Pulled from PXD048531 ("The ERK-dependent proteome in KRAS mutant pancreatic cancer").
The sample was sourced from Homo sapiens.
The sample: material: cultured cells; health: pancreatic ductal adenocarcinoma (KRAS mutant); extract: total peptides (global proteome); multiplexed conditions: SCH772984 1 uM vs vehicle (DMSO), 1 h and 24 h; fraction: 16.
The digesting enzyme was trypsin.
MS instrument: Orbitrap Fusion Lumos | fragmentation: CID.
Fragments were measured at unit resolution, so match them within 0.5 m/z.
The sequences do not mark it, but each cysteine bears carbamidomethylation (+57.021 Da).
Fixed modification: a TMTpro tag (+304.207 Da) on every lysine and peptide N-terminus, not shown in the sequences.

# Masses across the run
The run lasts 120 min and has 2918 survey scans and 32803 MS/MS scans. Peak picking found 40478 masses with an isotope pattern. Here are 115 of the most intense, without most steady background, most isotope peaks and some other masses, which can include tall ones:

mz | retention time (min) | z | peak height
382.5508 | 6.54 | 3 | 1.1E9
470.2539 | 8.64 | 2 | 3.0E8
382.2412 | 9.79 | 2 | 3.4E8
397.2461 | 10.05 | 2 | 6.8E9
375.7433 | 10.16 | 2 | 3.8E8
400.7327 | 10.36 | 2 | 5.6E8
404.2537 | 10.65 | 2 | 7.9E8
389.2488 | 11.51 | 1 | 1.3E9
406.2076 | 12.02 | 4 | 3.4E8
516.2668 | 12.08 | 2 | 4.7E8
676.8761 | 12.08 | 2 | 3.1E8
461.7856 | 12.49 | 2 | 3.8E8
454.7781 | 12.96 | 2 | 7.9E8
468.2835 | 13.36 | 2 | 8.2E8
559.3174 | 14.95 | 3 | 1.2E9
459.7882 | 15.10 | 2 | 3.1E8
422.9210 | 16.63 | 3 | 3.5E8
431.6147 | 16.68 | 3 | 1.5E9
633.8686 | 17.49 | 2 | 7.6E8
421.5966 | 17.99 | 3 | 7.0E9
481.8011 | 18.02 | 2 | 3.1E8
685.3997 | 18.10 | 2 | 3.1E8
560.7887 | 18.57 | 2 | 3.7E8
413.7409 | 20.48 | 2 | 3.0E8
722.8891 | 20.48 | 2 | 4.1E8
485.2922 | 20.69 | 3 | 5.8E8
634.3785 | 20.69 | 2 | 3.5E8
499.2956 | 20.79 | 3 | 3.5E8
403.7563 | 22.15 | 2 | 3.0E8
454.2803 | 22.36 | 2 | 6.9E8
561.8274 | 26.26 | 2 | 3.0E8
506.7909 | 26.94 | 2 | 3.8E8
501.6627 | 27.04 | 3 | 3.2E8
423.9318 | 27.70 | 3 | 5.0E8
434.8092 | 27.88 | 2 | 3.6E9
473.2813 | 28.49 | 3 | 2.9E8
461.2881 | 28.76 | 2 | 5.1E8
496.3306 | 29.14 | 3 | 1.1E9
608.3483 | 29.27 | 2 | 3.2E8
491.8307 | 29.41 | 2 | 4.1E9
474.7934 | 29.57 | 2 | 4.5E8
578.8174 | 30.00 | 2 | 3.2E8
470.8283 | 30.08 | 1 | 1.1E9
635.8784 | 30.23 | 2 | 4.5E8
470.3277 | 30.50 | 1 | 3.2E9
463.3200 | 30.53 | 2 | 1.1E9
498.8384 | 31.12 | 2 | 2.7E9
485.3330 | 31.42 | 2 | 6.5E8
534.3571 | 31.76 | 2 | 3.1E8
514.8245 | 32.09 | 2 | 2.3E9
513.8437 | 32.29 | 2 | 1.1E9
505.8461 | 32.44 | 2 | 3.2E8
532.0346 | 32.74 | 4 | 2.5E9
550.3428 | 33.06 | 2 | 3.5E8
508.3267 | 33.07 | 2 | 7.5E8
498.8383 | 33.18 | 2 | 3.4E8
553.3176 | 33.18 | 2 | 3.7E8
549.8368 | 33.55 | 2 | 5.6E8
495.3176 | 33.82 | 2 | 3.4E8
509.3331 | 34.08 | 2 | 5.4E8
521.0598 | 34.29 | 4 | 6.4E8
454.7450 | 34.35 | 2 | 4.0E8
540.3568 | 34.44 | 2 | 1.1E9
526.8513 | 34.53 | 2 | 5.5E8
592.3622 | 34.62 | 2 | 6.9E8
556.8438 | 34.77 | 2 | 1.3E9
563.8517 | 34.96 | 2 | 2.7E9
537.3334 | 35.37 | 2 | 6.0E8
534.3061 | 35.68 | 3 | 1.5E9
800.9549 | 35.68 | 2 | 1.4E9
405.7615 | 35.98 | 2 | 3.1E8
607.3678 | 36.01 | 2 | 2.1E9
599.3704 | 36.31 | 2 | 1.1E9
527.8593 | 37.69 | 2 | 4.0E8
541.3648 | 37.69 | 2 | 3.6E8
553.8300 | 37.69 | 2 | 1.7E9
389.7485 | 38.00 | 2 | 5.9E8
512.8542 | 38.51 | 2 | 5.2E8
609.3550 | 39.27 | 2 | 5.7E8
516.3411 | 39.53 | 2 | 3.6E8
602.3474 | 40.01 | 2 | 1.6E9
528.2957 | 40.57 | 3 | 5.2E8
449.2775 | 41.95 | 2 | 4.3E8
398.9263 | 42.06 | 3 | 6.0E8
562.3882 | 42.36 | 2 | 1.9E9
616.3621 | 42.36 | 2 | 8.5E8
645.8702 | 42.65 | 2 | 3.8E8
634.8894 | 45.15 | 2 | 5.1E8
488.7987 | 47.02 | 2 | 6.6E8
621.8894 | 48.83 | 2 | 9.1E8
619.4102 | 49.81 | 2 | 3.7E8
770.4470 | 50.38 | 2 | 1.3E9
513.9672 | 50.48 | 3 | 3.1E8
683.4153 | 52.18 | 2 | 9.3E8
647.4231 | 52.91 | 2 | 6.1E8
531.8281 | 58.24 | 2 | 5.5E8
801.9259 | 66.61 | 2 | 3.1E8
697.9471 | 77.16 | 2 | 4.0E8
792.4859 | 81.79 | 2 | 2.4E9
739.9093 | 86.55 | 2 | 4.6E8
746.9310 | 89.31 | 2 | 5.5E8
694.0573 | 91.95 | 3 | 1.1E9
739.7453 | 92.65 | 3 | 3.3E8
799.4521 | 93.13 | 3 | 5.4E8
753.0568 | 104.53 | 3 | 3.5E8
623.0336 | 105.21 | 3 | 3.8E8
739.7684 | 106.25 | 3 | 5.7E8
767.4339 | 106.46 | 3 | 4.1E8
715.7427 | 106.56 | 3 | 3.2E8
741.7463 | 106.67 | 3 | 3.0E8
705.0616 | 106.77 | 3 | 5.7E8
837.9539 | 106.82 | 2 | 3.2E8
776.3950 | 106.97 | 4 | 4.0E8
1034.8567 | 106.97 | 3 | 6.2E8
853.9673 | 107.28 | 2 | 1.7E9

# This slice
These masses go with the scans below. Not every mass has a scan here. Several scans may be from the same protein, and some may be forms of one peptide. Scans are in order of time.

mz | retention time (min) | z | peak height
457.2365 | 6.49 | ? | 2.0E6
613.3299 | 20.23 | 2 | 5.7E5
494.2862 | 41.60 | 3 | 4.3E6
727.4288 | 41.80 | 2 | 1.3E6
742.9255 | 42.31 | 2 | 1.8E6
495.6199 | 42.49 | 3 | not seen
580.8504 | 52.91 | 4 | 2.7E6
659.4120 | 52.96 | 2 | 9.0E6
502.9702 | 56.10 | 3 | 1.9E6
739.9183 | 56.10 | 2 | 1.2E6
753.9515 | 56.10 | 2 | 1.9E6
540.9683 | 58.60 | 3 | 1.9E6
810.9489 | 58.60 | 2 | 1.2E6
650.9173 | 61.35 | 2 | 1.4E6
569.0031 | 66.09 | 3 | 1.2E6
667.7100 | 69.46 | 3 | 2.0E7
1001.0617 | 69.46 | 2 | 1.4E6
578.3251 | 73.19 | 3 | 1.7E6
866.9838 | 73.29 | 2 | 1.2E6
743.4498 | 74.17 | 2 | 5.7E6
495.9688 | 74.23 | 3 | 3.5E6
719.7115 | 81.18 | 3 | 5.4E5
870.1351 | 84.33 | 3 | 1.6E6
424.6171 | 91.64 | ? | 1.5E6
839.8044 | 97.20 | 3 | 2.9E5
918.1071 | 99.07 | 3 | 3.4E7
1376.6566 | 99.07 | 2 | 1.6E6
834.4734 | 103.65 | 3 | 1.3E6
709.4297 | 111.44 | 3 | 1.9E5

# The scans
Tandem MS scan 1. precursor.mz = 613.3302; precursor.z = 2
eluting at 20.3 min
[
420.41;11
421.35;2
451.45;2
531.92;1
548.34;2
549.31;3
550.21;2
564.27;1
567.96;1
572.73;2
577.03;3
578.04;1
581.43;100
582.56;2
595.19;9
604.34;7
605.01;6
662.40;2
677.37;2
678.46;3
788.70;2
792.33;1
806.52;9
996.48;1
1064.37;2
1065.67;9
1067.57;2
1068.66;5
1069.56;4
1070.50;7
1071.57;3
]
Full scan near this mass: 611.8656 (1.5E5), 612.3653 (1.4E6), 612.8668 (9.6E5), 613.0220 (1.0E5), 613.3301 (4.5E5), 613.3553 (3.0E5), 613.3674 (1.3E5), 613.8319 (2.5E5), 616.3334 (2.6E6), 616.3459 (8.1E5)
Shortlist:
#1 DSGIITCR, 0.20
#2 EM[Oxidation]ALATNR, 0.10
#3 none of these, 0.70
Peaks accounted for (first sequence): y4 = 549.31; y7 = 806.52; b1 = 420.41; b3 = 564.27; b4 = 677.37; parent-H2O²⁺ = 604.34; b1 M+1 = 421.35

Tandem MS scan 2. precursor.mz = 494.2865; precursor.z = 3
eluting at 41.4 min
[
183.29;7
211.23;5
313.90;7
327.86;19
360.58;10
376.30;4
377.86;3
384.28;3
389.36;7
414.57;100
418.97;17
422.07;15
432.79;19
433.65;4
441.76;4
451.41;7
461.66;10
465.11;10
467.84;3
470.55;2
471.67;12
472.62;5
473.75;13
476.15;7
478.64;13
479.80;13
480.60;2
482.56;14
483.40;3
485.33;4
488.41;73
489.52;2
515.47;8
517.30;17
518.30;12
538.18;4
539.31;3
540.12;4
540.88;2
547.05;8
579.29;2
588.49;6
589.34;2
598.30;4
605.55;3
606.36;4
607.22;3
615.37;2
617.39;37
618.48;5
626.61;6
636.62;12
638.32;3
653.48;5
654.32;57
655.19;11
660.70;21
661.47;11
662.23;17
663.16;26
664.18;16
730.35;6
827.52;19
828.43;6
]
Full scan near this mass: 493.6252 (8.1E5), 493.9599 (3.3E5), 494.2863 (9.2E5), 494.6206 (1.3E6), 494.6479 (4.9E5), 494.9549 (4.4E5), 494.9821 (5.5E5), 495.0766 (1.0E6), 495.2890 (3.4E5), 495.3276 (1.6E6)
Shortlist:
#1 PDHPIVETLR, 0.99
From: Heat shock protein HSP 90-beta (HSP90AB1, P08238)
Peaks accounted for: y3 = 389.36; y4 = 518.30; y5 = 617.39; y6 = 730.35; y7 = 827.52; y7²⁺ = 414.57; y9³⁺ = 360.58; b2 = 517.30; b3 = 654.32; b3²⁺ = 327.86; b5²⁺ = 432.79; b7²⁺ = 547.05; b6²⁺ or y8²⁺ = 482.56; parent-H2O³⁺ = 488.41; y5 M+1 = 618.48; b3 M+1 = 655.19; y7 M+1 = 828.43

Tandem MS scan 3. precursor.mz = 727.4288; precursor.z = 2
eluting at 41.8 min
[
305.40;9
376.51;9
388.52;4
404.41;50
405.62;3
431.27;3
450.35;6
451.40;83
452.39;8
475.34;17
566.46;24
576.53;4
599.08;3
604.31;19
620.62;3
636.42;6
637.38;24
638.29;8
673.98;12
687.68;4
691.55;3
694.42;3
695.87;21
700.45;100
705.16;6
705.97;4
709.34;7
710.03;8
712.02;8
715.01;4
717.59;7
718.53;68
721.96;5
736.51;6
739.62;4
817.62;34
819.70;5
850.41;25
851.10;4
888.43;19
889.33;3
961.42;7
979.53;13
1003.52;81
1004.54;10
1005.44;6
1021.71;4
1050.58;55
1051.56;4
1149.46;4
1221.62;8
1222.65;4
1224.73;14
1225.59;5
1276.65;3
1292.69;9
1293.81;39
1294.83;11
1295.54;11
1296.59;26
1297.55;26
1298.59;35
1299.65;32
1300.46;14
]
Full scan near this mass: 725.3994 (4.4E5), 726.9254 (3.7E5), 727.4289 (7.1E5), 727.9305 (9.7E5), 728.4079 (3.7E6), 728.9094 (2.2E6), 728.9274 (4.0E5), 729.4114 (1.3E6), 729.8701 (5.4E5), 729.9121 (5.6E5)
Shortlist:
#1 VAENVADK, 0.99
From: Protein GOLM2 (GOLM2, Q6P4E1)
Peaks accounted for: y1 = 451.40; y2 = 566.46; y3 = 637.38; y4 = 736.51; y5 = 850.41; y6 = 979.53; y7 = 1050.58; b1 = 404.41; b2 = 475.34; b3 = 604.31; b5 = 817.62; b6 = 888.43; b7 = 1003.52; y6-H2O = 961.42; b4-H2O = 700.45; a1 = 376.51; a3 = 576.53; parent-H2O²⁺ = 718.53; y1 M+1 = 452.39; y3 M+1 = 638.29; b6 M+1 = 889.33; b7 M+1 = 1004.54; y7 M+1 = 1051.56

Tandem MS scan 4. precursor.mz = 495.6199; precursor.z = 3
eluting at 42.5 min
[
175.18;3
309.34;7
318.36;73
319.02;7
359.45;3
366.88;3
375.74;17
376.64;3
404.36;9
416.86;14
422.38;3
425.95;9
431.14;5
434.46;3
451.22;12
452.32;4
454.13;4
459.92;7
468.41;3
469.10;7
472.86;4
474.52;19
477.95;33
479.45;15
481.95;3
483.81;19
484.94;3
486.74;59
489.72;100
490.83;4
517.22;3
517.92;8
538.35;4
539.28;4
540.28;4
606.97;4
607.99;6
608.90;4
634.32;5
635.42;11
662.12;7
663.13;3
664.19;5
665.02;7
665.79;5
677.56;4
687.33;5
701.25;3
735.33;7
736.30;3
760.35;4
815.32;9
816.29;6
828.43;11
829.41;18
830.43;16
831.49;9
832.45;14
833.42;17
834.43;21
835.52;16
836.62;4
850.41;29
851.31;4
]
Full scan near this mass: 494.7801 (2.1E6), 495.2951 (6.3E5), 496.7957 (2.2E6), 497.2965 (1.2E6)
Shortlist:
#1 ESLTDPSK, 0.99
From: Heat shock protein HSP 90-beta (HSP90AB1, P08238) (or a close relative)
Peaks accounted for: y1 = 451.22; y2 = 538.35; y3 = 635.42; y3²⁺ = 318.36; y4²⁺ = 375.74; b3 = 634.32; b4 = 735.33; b5 = 850.41; b5²⁺ = 425.95; y5-NH3 = 834.43; b5-H2O = 832.45; b5-H2O²⁺ = 416.86; b6²⁺ or y6-NH3²⁺ = 474.52; parent-H2O³⁺ = 489.72; y1 M+1 = 452.32; b4 M+1 = 736.30

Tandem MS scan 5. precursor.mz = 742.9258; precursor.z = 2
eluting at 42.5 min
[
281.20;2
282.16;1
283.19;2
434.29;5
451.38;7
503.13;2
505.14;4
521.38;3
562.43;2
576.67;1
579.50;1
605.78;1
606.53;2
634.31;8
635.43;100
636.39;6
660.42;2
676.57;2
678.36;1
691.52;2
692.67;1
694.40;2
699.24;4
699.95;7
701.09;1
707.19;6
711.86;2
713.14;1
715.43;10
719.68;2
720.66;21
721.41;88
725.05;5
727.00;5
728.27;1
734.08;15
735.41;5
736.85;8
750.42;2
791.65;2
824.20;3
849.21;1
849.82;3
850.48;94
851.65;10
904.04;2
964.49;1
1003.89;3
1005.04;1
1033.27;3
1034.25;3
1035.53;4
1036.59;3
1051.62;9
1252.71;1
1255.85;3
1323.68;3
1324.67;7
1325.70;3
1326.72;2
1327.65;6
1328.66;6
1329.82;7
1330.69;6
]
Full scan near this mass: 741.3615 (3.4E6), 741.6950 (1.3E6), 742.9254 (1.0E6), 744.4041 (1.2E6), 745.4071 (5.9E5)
The same neutral mass as scan 4, at another charge and at about the same time. Recurring here: that scan's b3, b4, b5, y1 and y3.
Shortlist:
#1 ESLTDPSK, 0.99
From: Heat shock protein HSP 90-beta (HSP90AB1, P08238) (or a close relative)
Peaks accounted for: y1 = 451.38; y3 = 635.43; y4 = 750.42; y7 = 1051.62; b3 = 634.31; b4 = 735.41; b5 = 850.48; parent-H2O²⁺ = 734.08; y3 M+1 = 636.39

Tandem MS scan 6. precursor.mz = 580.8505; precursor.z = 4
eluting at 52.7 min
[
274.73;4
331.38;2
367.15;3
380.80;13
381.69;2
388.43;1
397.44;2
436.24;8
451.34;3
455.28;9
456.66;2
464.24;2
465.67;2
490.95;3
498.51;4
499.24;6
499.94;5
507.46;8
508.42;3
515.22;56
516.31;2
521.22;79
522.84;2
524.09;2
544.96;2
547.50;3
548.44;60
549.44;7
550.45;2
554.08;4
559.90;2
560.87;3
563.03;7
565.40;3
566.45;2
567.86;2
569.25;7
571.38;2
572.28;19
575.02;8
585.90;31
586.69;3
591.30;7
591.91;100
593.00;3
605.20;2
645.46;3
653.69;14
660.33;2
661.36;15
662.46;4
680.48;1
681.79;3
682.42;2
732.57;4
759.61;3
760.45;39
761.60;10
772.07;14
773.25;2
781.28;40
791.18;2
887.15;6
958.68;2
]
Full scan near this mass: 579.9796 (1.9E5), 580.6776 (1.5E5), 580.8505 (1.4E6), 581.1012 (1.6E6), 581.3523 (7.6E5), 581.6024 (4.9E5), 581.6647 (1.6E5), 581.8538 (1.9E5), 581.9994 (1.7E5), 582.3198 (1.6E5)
Shortlist:
#1 IENVPTGPNNKPK, 0.99
From: Peptidyl-prolyl cis-trans isomerase H (PPIH, O43447)
Peaks accounted for: y1 = 451.34; y2 = 548.44; y6²⁺ = 653.69; y7³⁺ = 455.28; y9²⁺ = 781.28; y9³⁺ = 521.22; b2 = 547.50; b3 = 661.36; b4 = 760.45; b4²⁺ = 380.80; b11²⁺ = 887.15; y9-H2O²⁺ = 772.07; y2 M+1 = 549.44; b3 M+1 = 662.46; b4 M+1 = 761.60

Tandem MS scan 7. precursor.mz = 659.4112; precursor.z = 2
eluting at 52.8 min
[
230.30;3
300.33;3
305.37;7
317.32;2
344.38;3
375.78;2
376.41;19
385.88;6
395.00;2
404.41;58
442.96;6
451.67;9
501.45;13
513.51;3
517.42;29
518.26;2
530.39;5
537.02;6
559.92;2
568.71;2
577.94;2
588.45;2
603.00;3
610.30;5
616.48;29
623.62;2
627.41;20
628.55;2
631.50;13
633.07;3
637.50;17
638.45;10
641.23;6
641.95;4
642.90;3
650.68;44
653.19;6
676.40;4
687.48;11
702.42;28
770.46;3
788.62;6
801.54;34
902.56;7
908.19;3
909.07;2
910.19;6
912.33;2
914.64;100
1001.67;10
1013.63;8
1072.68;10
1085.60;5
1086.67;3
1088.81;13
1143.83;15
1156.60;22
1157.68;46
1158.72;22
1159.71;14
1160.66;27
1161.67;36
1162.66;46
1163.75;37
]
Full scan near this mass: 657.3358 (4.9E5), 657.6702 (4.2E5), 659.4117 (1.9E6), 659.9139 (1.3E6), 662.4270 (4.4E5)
Shortlist:
#1 VLVATNVAAR, 0.99
From: Nucleolar RNA helicase 2 (DDX21, Q9NR30) (or a close relative)
Peaks accounted for: y3 = 317.32; y5 = 530.39; y6 = 631.50; y7 = 702.42; y8 = 801.54; y9 = 914.64; b1 = 404.41; b2 = 517.42; b3 = 616.48; b4 = 687.48; b5 = 788.62; b6 = 902.56; b7 = 1001.67; b8 = 1072.68; b9 = 1143.83; b5-H2O = 770.46; a1 = 376.41; a3 = 588.45; parent-H2O²⁺ = 650.68; b2 M+1 = 518.26

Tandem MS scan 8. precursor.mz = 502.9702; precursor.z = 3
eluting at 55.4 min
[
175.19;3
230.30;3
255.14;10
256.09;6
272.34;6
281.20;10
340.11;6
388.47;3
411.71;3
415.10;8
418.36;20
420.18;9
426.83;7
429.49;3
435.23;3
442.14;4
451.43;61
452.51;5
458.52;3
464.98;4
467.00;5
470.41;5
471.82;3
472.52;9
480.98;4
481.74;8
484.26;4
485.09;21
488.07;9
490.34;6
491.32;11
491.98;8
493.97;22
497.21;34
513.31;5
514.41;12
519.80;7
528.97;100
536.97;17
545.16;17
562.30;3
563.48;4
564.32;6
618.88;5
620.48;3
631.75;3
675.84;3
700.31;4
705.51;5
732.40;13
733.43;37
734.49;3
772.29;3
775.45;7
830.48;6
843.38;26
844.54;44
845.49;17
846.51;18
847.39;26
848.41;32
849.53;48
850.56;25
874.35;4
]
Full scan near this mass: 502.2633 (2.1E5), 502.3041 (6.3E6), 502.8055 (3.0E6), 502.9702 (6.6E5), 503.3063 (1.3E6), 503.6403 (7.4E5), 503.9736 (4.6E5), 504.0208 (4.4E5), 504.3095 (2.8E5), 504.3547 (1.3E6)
Shortlist:
#1 IPPGCNLK, 0.99
From: Mothers against decapentaplegic homolog 2 (SMAD2, Q15796) (or a close relative)
Peaks accounted for: y1 = 451.43; y2 = 564.32; y4²⁺ = 420.18; y7²⁺ = 545.16; b1 = 418.36; b5²⁺ = 415.10; b6²⁺ = 472.52; b7²⁺ = 528.97; y1 M+1 = 452.51

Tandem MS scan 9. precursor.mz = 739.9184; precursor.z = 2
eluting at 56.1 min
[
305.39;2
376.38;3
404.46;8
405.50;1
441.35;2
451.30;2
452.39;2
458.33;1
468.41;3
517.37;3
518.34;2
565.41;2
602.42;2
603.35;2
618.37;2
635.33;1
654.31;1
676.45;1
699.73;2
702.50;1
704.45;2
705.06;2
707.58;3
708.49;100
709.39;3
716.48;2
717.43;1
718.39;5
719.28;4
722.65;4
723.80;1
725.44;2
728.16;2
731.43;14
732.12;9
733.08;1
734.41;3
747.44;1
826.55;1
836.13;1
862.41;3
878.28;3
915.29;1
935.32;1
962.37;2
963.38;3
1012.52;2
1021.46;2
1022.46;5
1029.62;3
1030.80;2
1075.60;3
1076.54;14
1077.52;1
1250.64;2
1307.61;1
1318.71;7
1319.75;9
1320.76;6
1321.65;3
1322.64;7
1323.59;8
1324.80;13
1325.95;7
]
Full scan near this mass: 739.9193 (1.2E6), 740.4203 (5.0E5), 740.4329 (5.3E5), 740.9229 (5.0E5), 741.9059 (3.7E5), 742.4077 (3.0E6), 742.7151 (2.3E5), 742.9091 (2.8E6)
Shortlist:
#1 VLTQMGSPSVR, 0.65
#2 none of these, 0.35
From: Mothers against decapentaplegic homolog 2 (SMAD2, Q15796), if the peptide is right
Peaks accounted for: y6 = 602.42; y9 = 962.37; y10 = 1075.60; b1 = 404.46; b2 = 517.37; b3 = 618.37; y4-NH3 = 441.35; a1 = 376.38; a4 = 718.39; b1 M+1 = 405.50

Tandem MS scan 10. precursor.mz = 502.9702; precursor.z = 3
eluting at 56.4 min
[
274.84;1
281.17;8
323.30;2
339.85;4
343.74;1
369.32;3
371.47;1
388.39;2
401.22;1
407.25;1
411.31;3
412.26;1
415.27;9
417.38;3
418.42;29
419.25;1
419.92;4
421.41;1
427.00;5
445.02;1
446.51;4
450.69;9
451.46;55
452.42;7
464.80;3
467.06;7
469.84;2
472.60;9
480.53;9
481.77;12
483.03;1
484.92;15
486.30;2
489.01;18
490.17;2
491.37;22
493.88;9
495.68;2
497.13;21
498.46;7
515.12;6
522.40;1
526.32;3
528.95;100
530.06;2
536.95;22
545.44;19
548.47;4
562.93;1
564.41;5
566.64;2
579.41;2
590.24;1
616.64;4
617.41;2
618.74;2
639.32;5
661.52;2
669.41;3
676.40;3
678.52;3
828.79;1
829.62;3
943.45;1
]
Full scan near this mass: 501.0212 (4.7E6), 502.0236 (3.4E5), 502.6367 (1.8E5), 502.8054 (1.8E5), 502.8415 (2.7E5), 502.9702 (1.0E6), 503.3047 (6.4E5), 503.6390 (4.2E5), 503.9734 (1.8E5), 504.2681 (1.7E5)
Same precursor as scan 8. Shared peaks include scan 8's b1, b5²⁺, b6²⁺, b7²⁺, y1, y2, y4²⁺ and y7²⁺.
Shortlist:
#1 IPPGCNLK, 0.99
From: Mothers against decapentaplegic homolog 2 (SMAD2, Q15796) (or a close relative)
Peaks accounted for: y1 = 451.46; y2 = 564.41; y3 = 678.52; y3²⁺ = 339.85; y4²⁺ = 419.92; y7²⁺ = 545.44; b1 = 418.42; b4 = 669.41; b5 = 829.62; b5²⁺ = 415.27; b6²⁺ = 472.60; b7²⁺ = 528.95; b1 M+1 = 419.25; y1 M+1 = 452.42

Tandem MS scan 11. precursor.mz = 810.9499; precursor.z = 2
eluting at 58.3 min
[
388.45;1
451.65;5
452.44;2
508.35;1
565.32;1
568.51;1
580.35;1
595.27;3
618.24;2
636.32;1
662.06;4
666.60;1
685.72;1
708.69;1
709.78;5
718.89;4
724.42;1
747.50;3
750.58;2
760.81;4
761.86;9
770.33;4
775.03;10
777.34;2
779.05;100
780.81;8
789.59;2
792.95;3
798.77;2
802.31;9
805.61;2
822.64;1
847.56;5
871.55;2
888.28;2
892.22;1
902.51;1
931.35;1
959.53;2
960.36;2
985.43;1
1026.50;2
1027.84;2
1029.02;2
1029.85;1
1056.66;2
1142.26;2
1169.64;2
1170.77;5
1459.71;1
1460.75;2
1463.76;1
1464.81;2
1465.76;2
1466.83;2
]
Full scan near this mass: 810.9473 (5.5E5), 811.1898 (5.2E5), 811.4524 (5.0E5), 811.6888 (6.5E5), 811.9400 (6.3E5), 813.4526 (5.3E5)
Shortlist:
#1 M[Oxidation]LANFESGK, 0.90
From: Probable ATP-dependent RNA helicase DDX23 (DDX23, Q9BUQ8)
Peaks accounted for: y3 = 595.27; y8 = 1169.64; b8 = 1170.77; parent-H2O²⁺ = 802.31

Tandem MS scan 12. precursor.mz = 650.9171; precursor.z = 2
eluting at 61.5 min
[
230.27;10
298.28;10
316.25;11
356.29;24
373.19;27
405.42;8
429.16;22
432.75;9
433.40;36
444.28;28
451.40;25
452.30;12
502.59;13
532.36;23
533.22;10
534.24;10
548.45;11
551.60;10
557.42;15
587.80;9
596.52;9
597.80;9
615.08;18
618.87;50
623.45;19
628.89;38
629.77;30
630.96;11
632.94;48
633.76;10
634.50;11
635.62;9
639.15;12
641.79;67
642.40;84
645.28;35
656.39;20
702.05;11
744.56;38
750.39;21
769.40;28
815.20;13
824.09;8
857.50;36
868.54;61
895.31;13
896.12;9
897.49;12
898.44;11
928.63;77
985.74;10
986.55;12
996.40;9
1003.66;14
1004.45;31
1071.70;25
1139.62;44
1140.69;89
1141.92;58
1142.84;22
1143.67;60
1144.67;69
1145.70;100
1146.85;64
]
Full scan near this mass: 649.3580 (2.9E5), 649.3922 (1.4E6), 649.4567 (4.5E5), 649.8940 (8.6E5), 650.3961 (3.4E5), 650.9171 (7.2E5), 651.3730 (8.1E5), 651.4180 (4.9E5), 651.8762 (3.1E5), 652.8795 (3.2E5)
Shortlist:
#1 QVLVLAPTR, 0.99
From: Nucleolar RNA helicase 2 (DDX21, Q9NR30)
Peaks accounted for: y3 = 373.19; y4 = 444.28; y5 = 557.42; y6 = 656.39; y7 = 769.40; y8 = 868.54; b1 = 433.40; b2 = 532.36; b3 = 645.28; b4 = 744.56; b5 = 857.50; b6 = 928.63; a1 = 405.42; parent-H2O²⁺ = 641.79; b2 M+1 = 533.22

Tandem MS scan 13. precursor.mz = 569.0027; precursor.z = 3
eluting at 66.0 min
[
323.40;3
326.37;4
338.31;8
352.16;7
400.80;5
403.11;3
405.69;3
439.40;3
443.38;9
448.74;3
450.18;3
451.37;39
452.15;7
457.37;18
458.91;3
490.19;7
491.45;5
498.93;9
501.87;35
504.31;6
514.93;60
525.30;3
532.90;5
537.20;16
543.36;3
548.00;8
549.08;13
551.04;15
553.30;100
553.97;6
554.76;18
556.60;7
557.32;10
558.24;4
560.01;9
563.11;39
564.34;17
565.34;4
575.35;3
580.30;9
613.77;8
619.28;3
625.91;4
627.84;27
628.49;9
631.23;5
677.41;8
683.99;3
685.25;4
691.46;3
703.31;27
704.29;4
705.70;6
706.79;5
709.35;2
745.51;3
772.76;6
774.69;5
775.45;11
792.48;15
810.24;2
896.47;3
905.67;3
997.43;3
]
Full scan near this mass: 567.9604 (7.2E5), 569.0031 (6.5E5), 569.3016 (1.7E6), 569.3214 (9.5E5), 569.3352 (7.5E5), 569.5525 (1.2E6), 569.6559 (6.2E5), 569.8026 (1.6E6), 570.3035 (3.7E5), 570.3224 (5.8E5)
Shortlist:
#1 M[Oxidation]NHPDLLIK, 0.50
#2 M[Oxidation]NHPLDLIK, 0.40
From: Terminal uridylyltransferase 4 (TUT4, Q5TAX3), if the peptide is right
Peaks accounted for (first sequence): y1 = 451.37; y3 = 677.41; y5 = 905.67; y6²⁺ = 501.87; b3 = 703.31; b4²⁺ = 400.80; b6²⁺ = 514.93; b2-NH3 = 549.08; b3-H2O = 685.25; b8²⁺ or y8²⁺ = 627.84; parent-H2O³⁺ = 563.11; b3 M+1 = 704.29

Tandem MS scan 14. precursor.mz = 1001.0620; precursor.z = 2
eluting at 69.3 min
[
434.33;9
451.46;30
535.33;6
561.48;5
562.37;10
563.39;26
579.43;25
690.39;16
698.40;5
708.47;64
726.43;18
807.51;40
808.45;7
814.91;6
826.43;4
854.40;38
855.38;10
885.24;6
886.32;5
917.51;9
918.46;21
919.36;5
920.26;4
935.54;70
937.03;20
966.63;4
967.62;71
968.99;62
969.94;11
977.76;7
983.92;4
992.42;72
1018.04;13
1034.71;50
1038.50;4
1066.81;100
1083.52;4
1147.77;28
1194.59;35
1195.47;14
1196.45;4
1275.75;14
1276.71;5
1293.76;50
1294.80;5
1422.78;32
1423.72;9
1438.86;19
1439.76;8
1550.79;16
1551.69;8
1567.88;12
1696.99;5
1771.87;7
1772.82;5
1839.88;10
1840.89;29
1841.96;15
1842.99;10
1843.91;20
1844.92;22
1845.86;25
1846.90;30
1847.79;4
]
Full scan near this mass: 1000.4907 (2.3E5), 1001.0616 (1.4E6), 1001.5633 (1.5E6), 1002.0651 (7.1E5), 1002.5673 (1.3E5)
Shortlist:
#1 EEYQLVQVEQK, 0.99
From: Nucleolar RNA helicase 2 (DDX21, Q9NR30)
Peaks accounted for: y1 = 451.46; y2 = 579.43; y3 = 708.47; y4 = 807.51; y5 = 935.54; y6 = 1034.71; y7 = 1147.77; y9 = 1438.86; y10 = 1567.88; b1 = 434.33; b2 = 563.39; b3 = 726.43; b4 = 854.40; b5 = 967.62; b6 = 1066.81; b7 = 1194.59; b8 = 1293.76; b9 = 1422.78; b10 = 1550.79; y2-H2O = 561.48; y2-NH3 = 562.37; y3-H2O = 690.39; y5-H2O = 917.51; a2 = 535.33; a3 = 698.40; a4 = 826.43; y8 or b8-H2O = 1275.75; parent-H2O²⁺ = 992.42; y4 M+1 = 808.45; b4 M+1 = 855.38; b7 M+1 = 1195.47; b8 M+1 = 1294.80; b9 M+1 = 1423.72; y9 M+1 = 1439.76; b10 M+1 = 1551.69

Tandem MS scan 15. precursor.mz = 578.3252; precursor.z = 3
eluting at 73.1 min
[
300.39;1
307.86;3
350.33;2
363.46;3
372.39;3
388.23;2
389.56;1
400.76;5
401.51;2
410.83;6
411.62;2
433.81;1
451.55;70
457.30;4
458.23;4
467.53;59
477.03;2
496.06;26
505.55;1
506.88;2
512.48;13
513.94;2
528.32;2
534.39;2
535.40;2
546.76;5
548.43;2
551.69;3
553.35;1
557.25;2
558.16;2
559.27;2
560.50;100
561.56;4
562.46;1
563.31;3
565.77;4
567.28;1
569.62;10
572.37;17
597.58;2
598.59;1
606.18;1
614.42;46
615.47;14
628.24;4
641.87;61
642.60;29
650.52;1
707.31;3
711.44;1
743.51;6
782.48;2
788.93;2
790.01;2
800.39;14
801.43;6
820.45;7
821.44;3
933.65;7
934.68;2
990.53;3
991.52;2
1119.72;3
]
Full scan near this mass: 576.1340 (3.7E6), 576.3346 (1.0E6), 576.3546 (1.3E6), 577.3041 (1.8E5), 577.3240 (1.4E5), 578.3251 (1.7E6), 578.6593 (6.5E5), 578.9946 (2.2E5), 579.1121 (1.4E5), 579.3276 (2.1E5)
Shortlist:
#1 DTGELLGEYK, 0.99
From: WD repeat domain-containing protein 83 (WDR83, Q9BRX9)
Peaks accounted for: y1 = 451.55; y2 = 614.42; y2²⁺ = 307.86; y3 = 743.51; y3²⁺ = 372.39; y4 = 800.39; y4²⁺ = 400.76; y5²⁺ = 457.30; b4 = 707.31; b5 = 820.45; b5²⁺ = 410.83; b6 = 933.65; b6²⁺ = 467.53; b7 = 990.53; b7²⁺ = 496.06; b8 = 1119.72; b8²⁺ = 560.50; b9²⁺ = 641.87; y4-H2O = 782.48; y7-H2O²⁺ = 569.62; parent-H2O³⁺ = 572.37; y2 M+1 = 615.47; y4 M+1 = 801.43; b5 M+1 = 821.44; b6 M+1 = 934.68; b7 M+1 = 991.52

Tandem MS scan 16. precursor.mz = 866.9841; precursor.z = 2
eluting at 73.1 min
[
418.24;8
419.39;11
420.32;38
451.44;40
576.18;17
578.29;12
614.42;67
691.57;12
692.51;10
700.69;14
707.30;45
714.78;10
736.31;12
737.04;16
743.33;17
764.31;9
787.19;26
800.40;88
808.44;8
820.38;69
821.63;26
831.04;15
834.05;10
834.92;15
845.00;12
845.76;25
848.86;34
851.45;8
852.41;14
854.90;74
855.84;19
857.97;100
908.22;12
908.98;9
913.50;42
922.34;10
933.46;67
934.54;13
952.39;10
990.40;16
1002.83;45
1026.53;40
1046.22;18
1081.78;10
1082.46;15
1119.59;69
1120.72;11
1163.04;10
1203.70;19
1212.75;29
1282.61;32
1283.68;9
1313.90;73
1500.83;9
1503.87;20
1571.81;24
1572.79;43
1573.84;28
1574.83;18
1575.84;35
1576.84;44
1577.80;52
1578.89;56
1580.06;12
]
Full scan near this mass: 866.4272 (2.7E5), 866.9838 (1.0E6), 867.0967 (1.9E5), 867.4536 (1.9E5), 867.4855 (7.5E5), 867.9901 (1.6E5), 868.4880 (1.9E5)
The same neutral mass as scan 15, in a different charge state and at about the same time. The peaks in common include that scan's b5, b6, b7, b8, y1, y2, y3 and y4.
Shortlist:
#1 DTGELLGEYK, 0.99
From: WD repeat domain-containing protein 83 (WDR83, Q9BRX9)
Peaks accounted for: y1 = 451.44; y2 = 614.42; y3 = 743.33; y4 = 800.40; y5 = 913.50; y6 = 1026.53; y8 = 1212.75; b1 = 420.32; b3 = 578.29; b4 = 707.30; b5 = 820.38; b6 = 933.46; b7 = 990.40; b8 = 1119.59; b9 = 1282.61; parent-H2O²⁺ = 857.97; b6 M+1 = 934.54; b8 M+1 = 1120.72; b9 M+1 = 1283.68

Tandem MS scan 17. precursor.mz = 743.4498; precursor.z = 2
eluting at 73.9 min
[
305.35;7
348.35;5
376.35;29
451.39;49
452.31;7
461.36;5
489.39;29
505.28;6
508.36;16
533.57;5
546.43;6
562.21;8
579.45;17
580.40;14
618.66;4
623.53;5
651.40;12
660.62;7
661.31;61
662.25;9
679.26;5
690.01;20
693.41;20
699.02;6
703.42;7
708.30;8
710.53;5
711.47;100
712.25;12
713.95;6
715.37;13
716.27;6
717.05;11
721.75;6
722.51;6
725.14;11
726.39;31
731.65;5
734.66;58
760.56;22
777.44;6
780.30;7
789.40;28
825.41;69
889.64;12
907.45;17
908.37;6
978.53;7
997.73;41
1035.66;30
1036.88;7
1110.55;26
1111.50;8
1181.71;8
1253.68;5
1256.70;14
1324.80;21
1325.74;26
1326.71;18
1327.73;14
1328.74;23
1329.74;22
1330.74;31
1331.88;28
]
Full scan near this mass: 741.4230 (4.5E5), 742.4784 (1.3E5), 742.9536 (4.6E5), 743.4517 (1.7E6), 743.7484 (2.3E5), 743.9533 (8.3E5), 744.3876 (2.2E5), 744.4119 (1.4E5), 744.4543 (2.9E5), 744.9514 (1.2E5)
Shortlist:
#1 AIGDVFQK, 0.99
From: Protein phosphatase 1F (PPM1F, P49593)
Peaks accounted for: y1 = 451.39; y2 = 579.45; y3 = 726.39; y4 = 825.41; y6 = 997.73; y7 = 1110.55; b1 = 376.35; b2 = 489.39; b3 = 546.43; b4 = 661.31; b5 = 760.56; b6 = 907.45; b7 = 1035.66; b6-H2O = 889.64; a1 = 348.35; a2 = 461.36; parent-H2O²⁺ = 734.66; y1 M+1 = 452.31; b4 M+1 = 662.25; b6 M+1 = 908.37; y7 M+1 = 1111.50

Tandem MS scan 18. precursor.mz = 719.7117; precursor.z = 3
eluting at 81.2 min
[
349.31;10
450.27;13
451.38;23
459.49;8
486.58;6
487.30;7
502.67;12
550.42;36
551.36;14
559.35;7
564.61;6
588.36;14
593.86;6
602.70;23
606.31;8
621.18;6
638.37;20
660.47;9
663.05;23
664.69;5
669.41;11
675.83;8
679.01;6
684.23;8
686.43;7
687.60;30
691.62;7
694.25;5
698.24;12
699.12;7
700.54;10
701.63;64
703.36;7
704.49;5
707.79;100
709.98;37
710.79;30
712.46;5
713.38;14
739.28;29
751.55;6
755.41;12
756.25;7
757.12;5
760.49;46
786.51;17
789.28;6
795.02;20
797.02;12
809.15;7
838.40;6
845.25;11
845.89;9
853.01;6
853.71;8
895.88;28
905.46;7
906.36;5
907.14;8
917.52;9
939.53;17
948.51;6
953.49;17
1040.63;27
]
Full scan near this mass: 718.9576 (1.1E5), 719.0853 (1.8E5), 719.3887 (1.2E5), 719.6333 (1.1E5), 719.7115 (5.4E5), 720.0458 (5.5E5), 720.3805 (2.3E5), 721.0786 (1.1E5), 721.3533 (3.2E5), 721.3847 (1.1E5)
Shortlist:
#1 VALVN[Deamidated]DSLSDVTSTTSSR, 0.95
From: Zinc finger CCCH-type antiviral protein 1 (ZC3HAV1, Q7Z2W4)
Peaks accounted for: y3 = 349.31; y4 = 450.27; y6 = 638.37; y7 = 739.28; y8 = 838.40; y9 = 953.49; y10 = 1040.63; b3 = 588.36; b4 = 687.60; b6 = 917.52; b10²⁺ = 660.47; b11²⁺ = 709.98; b12²⁺ = 760.49; b16²⁺ = 948.51; b13-H2O²⁺ = 795.02; b16-H2O²⁺ = 939.53; b4-H2O or y13-H2O²⁺ = 669.41

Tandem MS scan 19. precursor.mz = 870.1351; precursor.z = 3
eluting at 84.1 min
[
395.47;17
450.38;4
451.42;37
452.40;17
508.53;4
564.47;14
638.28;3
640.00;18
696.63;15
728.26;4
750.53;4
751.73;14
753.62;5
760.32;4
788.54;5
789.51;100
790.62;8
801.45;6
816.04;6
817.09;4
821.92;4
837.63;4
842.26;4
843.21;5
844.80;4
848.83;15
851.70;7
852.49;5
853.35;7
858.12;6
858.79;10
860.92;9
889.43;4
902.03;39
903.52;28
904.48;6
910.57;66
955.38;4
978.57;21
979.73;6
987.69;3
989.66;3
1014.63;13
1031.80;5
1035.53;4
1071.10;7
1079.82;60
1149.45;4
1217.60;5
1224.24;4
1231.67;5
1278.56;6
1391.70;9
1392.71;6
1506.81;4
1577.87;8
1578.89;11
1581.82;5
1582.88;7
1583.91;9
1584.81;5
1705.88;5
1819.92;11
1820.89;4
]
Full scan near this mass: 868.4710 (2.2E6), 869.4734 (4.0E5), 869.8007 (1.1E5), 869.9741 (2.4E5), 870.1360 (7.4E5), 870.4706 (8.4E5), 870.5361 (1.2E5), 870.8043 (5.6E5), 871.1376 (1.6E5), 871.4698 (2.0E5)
Shortlist:
#1 DM[Oxidation]ALNIGNEIDAQNPQIK, 0.99
From: Synaptosomal-associated protein 23 (SNAP23, O00161)
Peaks accounted for: y1 = 451.42; y2 = 564.47; y4 = 789.51; y4²⁺ = 395.47; y5 = 903.52; y6 = 1031.80; y8 = 1217.60; y12²⁺ = 816.04; b3 = 638.28; b4 = 751.73; b6 = 978.57; b7 = 1035.53; b8 = 1149.45; b9 = 1278.56; b9²⁺ = 640.00; b10 = 1391.70; b10²⁺ = 696.63; b11 = 1506.81; b12 = 1577.87; b13 = 1705.88; b14 = 1819.92; b14²⁺ = 910.57; b17²⁺ = 1079.82; y4 M+1 = 790.62; y5 M+1 = 904.48; b6 M+1 = 979.73; b10 M+1 = 1392.71; b14 M+1 = 1820.89

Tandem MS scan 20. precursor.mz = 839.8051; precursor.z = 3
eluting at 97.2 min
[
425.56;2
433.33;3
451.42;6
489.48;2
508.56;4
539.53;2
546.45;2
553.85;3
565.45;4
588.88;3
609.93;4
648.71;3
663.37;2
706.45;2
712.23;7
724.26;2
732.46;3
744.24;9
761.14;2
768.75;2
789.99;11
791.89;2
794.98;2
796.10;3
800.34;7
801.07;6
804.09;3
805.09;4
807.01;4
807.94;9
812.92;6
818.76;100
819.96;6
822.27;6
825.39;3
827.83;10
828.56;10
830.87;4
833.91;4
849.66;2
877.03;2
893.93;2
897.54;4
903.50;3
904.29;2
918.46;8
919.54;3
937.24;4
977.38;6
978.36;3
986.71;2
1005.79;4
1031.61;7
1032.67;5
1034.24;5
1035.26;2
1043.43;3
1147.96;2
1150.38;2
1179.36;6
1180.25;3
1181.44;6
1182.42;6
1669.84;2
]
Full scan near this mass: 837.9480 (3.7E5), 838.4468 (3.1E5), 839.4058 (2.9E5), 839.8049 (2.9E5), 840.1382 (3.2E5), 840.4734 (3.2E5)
Shortlist:
#1 QISVADLPGLIEGAHM[Oxidation]NK, 0.99
From: GTP-binding protein 10 (GTPBP10, A4D1E9)
Peaks accounted for: y1 = 451.42; y2 = 565.45; y3 = 712.23; y7²⁺ = 553.85; y11²⁺ = 744.24; y12²⁺ = 800.34; y16²⁺ = 986.71; b2 = 546.45; b4 = 732.46; b6 = 918.46; b7 = 1031.61; b11²⁺ = 706.45; b6 M+1 = 919.54; b7 M+1 = 1032.67

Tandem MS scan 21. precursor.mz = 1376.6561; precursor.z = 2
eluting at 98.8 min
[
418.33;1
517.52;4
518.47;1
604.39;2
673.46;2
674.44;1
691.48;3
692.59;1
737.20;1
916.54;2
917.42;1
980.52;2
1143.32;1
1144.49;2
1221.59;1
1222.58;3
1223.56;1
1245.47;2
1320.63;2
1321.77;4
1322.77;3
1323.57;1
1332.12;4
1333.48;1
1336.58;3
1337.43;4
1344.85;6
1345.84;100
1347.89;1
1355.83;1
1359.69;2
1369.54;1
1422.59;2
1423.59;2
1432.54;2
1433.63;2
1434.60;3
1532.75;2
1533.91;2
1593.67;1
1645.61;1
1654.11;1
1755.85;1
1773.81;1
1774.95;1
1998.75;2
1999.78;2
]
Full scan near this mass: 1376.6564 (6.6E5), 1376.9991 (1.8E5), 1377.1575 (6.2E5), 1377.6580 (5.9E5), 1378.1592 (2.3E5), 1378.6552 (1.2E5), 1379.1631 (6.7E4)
Shortlist:
#1 LVSSPCCIVTSTYGWTANM[Oxidation]ER, 0.90
From: Heat shock protein HSP 90-beta (HSP90AB1, P08238)
Peaks accounted for: b2 = 517.52; b3 = 604.39; b4 = 691.48; b4-H2O = 673.46; b2 M+1 = 518.47; b4-H2O M+1 = 674.44; b4 M+1 = 692.59

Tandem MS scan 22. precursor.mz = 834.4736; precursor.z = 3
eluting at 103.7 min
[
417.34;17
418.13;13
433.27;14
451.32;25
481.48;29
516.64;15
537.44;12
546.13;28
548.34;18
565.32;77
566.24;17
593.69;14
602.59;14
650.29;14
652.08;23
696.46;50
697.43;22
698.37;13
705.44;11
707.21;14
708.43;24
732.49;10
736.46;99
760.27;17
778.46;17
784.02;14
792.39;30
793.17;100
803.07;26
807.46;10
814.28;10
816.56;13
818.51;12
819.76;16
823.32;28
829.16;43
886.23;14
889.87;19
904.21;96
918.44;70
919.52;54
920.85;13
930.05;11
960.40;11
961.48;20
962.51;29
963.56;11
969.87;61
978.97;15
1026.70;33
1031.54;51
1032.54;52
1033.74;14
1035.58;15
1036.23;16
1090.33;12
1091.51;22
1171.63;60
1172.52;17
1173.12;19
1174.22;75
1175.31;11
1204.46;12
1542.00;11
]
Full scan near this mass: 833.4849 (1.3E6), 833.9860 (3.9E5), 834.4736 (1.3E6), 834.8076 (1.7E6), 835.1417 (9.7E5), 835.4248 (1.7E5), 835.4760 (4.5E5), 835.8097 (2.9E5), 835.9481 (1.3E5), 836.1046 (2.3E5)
Relative to scan 20, this peptide measures about 15.99 Da lighter. Recurring here: scan 20's b4, b6, b7, y1 and y2. Shifted by that mass, divided by the ion's charge: scan 20's y3 to 696.46, y12²⁺ to 792.39, y16²⁺ to 978.97.
Shortlist:
#1 QISVADLPGLIEGAHMNK, 0.99
From: GTP-binding protein 10 (GTPBP10, A4D1E9)
Peaks accounted for: y1 = 451.32; y2 = 565.32; y3 = 696.46; y4²⁺ = 417.34; y6 = 961.48; y6²⁺ = 481.48; y7 = 1090.33; y12²⁺ = 792.39; y16²⁺ = 978.97; b4 = 732.49; b6 = 918.44; b7 = 1031.54; y2-NH3 = 548.34; b1 or y1-H2O = 433.27; b2 or y7²⁺ = 546.13; y2 M+1 = 566.24; y3 M+1 = 697.43

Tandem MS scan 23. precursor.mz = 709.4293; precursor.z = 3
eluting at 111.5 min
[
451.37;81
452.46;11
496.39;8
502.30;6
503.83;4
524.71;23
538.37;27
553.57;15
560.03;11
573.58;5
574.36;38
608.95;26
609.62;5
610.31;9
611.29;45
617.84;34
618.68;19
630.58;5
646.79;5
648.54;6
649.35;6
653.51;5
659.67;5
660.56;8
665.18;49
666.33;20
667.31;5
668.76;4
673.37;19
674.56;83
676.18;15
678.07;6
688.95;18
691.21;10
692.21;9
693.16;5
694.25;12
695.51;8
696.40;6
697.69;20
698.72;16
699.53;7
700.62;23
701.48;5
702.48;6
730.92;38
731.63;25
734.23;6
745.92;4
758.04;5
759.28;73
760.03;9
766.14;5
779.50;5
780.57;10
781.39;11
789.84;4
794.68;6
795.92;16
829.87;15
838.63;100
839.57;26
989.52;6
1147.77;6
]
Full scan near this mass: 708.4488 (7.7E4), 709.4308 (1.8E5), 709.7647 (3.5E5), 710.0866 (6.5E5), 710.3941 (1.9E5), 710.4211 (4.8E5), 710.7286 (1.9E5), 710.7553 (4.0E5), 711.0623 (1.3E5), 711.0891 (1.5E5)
Shortlist:
#1 M[Oxidation]SLLQLVEILQSK, 0.99
From: Unconventional myosin-Ic (MYO1C, O00159)
Peaks accounted for: y1 = 451.37; y2 = 538.37; y4 = 779.50; y11²⁺ = 794.68; b6²⁺ = 503.83; b7²⁺ = 553.57; b9²⁺ = 674.56; b10²⁺ = 730.92; b8²⁺ or y8²⁺ = 617.84; y1 M+1 = 452.46

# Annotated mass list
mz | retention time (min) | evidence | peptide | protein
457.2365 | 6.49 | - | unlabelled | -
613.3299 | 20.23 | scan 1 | DSGIITCR (only a guess) | -
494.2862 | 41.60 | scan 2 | PDHPIVETLR | HSP90AB1
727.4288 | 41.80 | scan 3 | VAENVADK | GOLM2
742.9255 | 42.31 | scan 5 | ESLTDPSK | HSP90AB1 (or a close relative)
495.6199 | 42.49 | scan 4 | ESLTDPSK | HSP90AB1 (or a close relative)
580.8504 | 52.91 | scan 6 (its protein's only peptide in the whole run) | IENVPTGPNNKPK | PPIH (rests on one peptide)
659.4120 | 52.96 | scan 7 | VLVATNVAAR | DDX21 (or a close relative)
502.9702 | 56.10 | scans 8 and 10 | IPPGCNLK | SMAD2 (or a close relative)
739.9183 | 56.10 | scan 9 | VLTQMGSPSVR (uncertain) | SMAD2, if the peptide is right
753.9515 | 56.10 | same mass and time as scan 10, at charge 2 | IPPGCNLK | SMAD2 (or a close relative)
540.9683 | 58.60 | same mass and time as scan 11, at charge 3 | M[Oxidation]LANFESGK | DDX23
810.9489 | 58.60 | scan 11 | M[Oxidation]LANFESGK | DDX23
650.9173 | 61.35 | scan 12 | QVLVLAPTR | DDX21
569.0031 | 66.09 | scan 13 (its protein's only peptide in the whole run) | M[Oxidation]NHPDLLIK (uncertain) | TUT4, if the peptide is right (rests on one peptide)
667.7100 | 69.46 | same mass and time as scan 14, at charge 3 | EEYQLVQVEQK | DDX21
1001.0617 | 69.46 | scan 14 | EEYQLVQVEQK | DDX21
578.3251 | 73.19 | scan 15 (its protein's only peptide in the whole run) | DTGELLGEYK | WDR83 (rests on one peptide)
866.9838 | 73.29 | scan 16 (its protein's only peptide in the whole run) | DTGELLGEYK | WDR83 (rests on one peptide)
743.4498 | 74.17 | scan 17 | AIGDVFQK | PPM1F
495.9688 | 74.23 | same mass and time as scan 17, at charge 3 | AIGDVFQK | PPM1F
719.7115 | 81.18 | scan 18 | VALVN[Deamidated]DSLSDVTSTTSSR | ZC3HAV1
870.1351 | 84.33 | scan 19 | DM[Oxidation]ALNIGNEIDAQNPQIK | SNAP23
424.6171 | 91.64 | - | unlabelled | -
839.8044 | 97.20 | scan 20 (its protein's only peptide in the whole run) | QISVADLPGLIEGAHM[Oxidation]NK | GTPBP10 (rests on one peptide)
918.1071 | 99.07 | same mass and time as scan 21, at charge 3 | LVSSPCCIVTSTYGWTANM[Oxidation]ER | HSP90AB1
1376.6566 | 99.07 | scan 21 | LVSSPCCIVTSTYGWTANM[Oxidation]ER | HSP90AB1
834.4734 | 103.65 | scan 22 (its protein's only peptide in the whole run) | QISVADLPGLIEGAHMNK | GTPBP10 (rests on one peptide)
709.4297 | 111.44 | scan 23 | M[Oxidation]SLLQLVEILQSK | MYO1C

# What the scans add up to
- Scans 2, 4, 5 and 21: 3 peptides of Heat shock protein HSP 90-beta (HSP90AB1, P08238). These scans cover residues 57-64, 584-604 and 630-639 of its 724 residues. 1 of the peptides could also come from a close relative.
- Scans 7, 12 and 14: 3 peptides of Nucleolar RNA helicase 2 (DDX21, Q9NR30). These scans cover residues 262-270, 490-499 and 545-555 of its 783 residues. 1 of the peptides could also come from a close relative.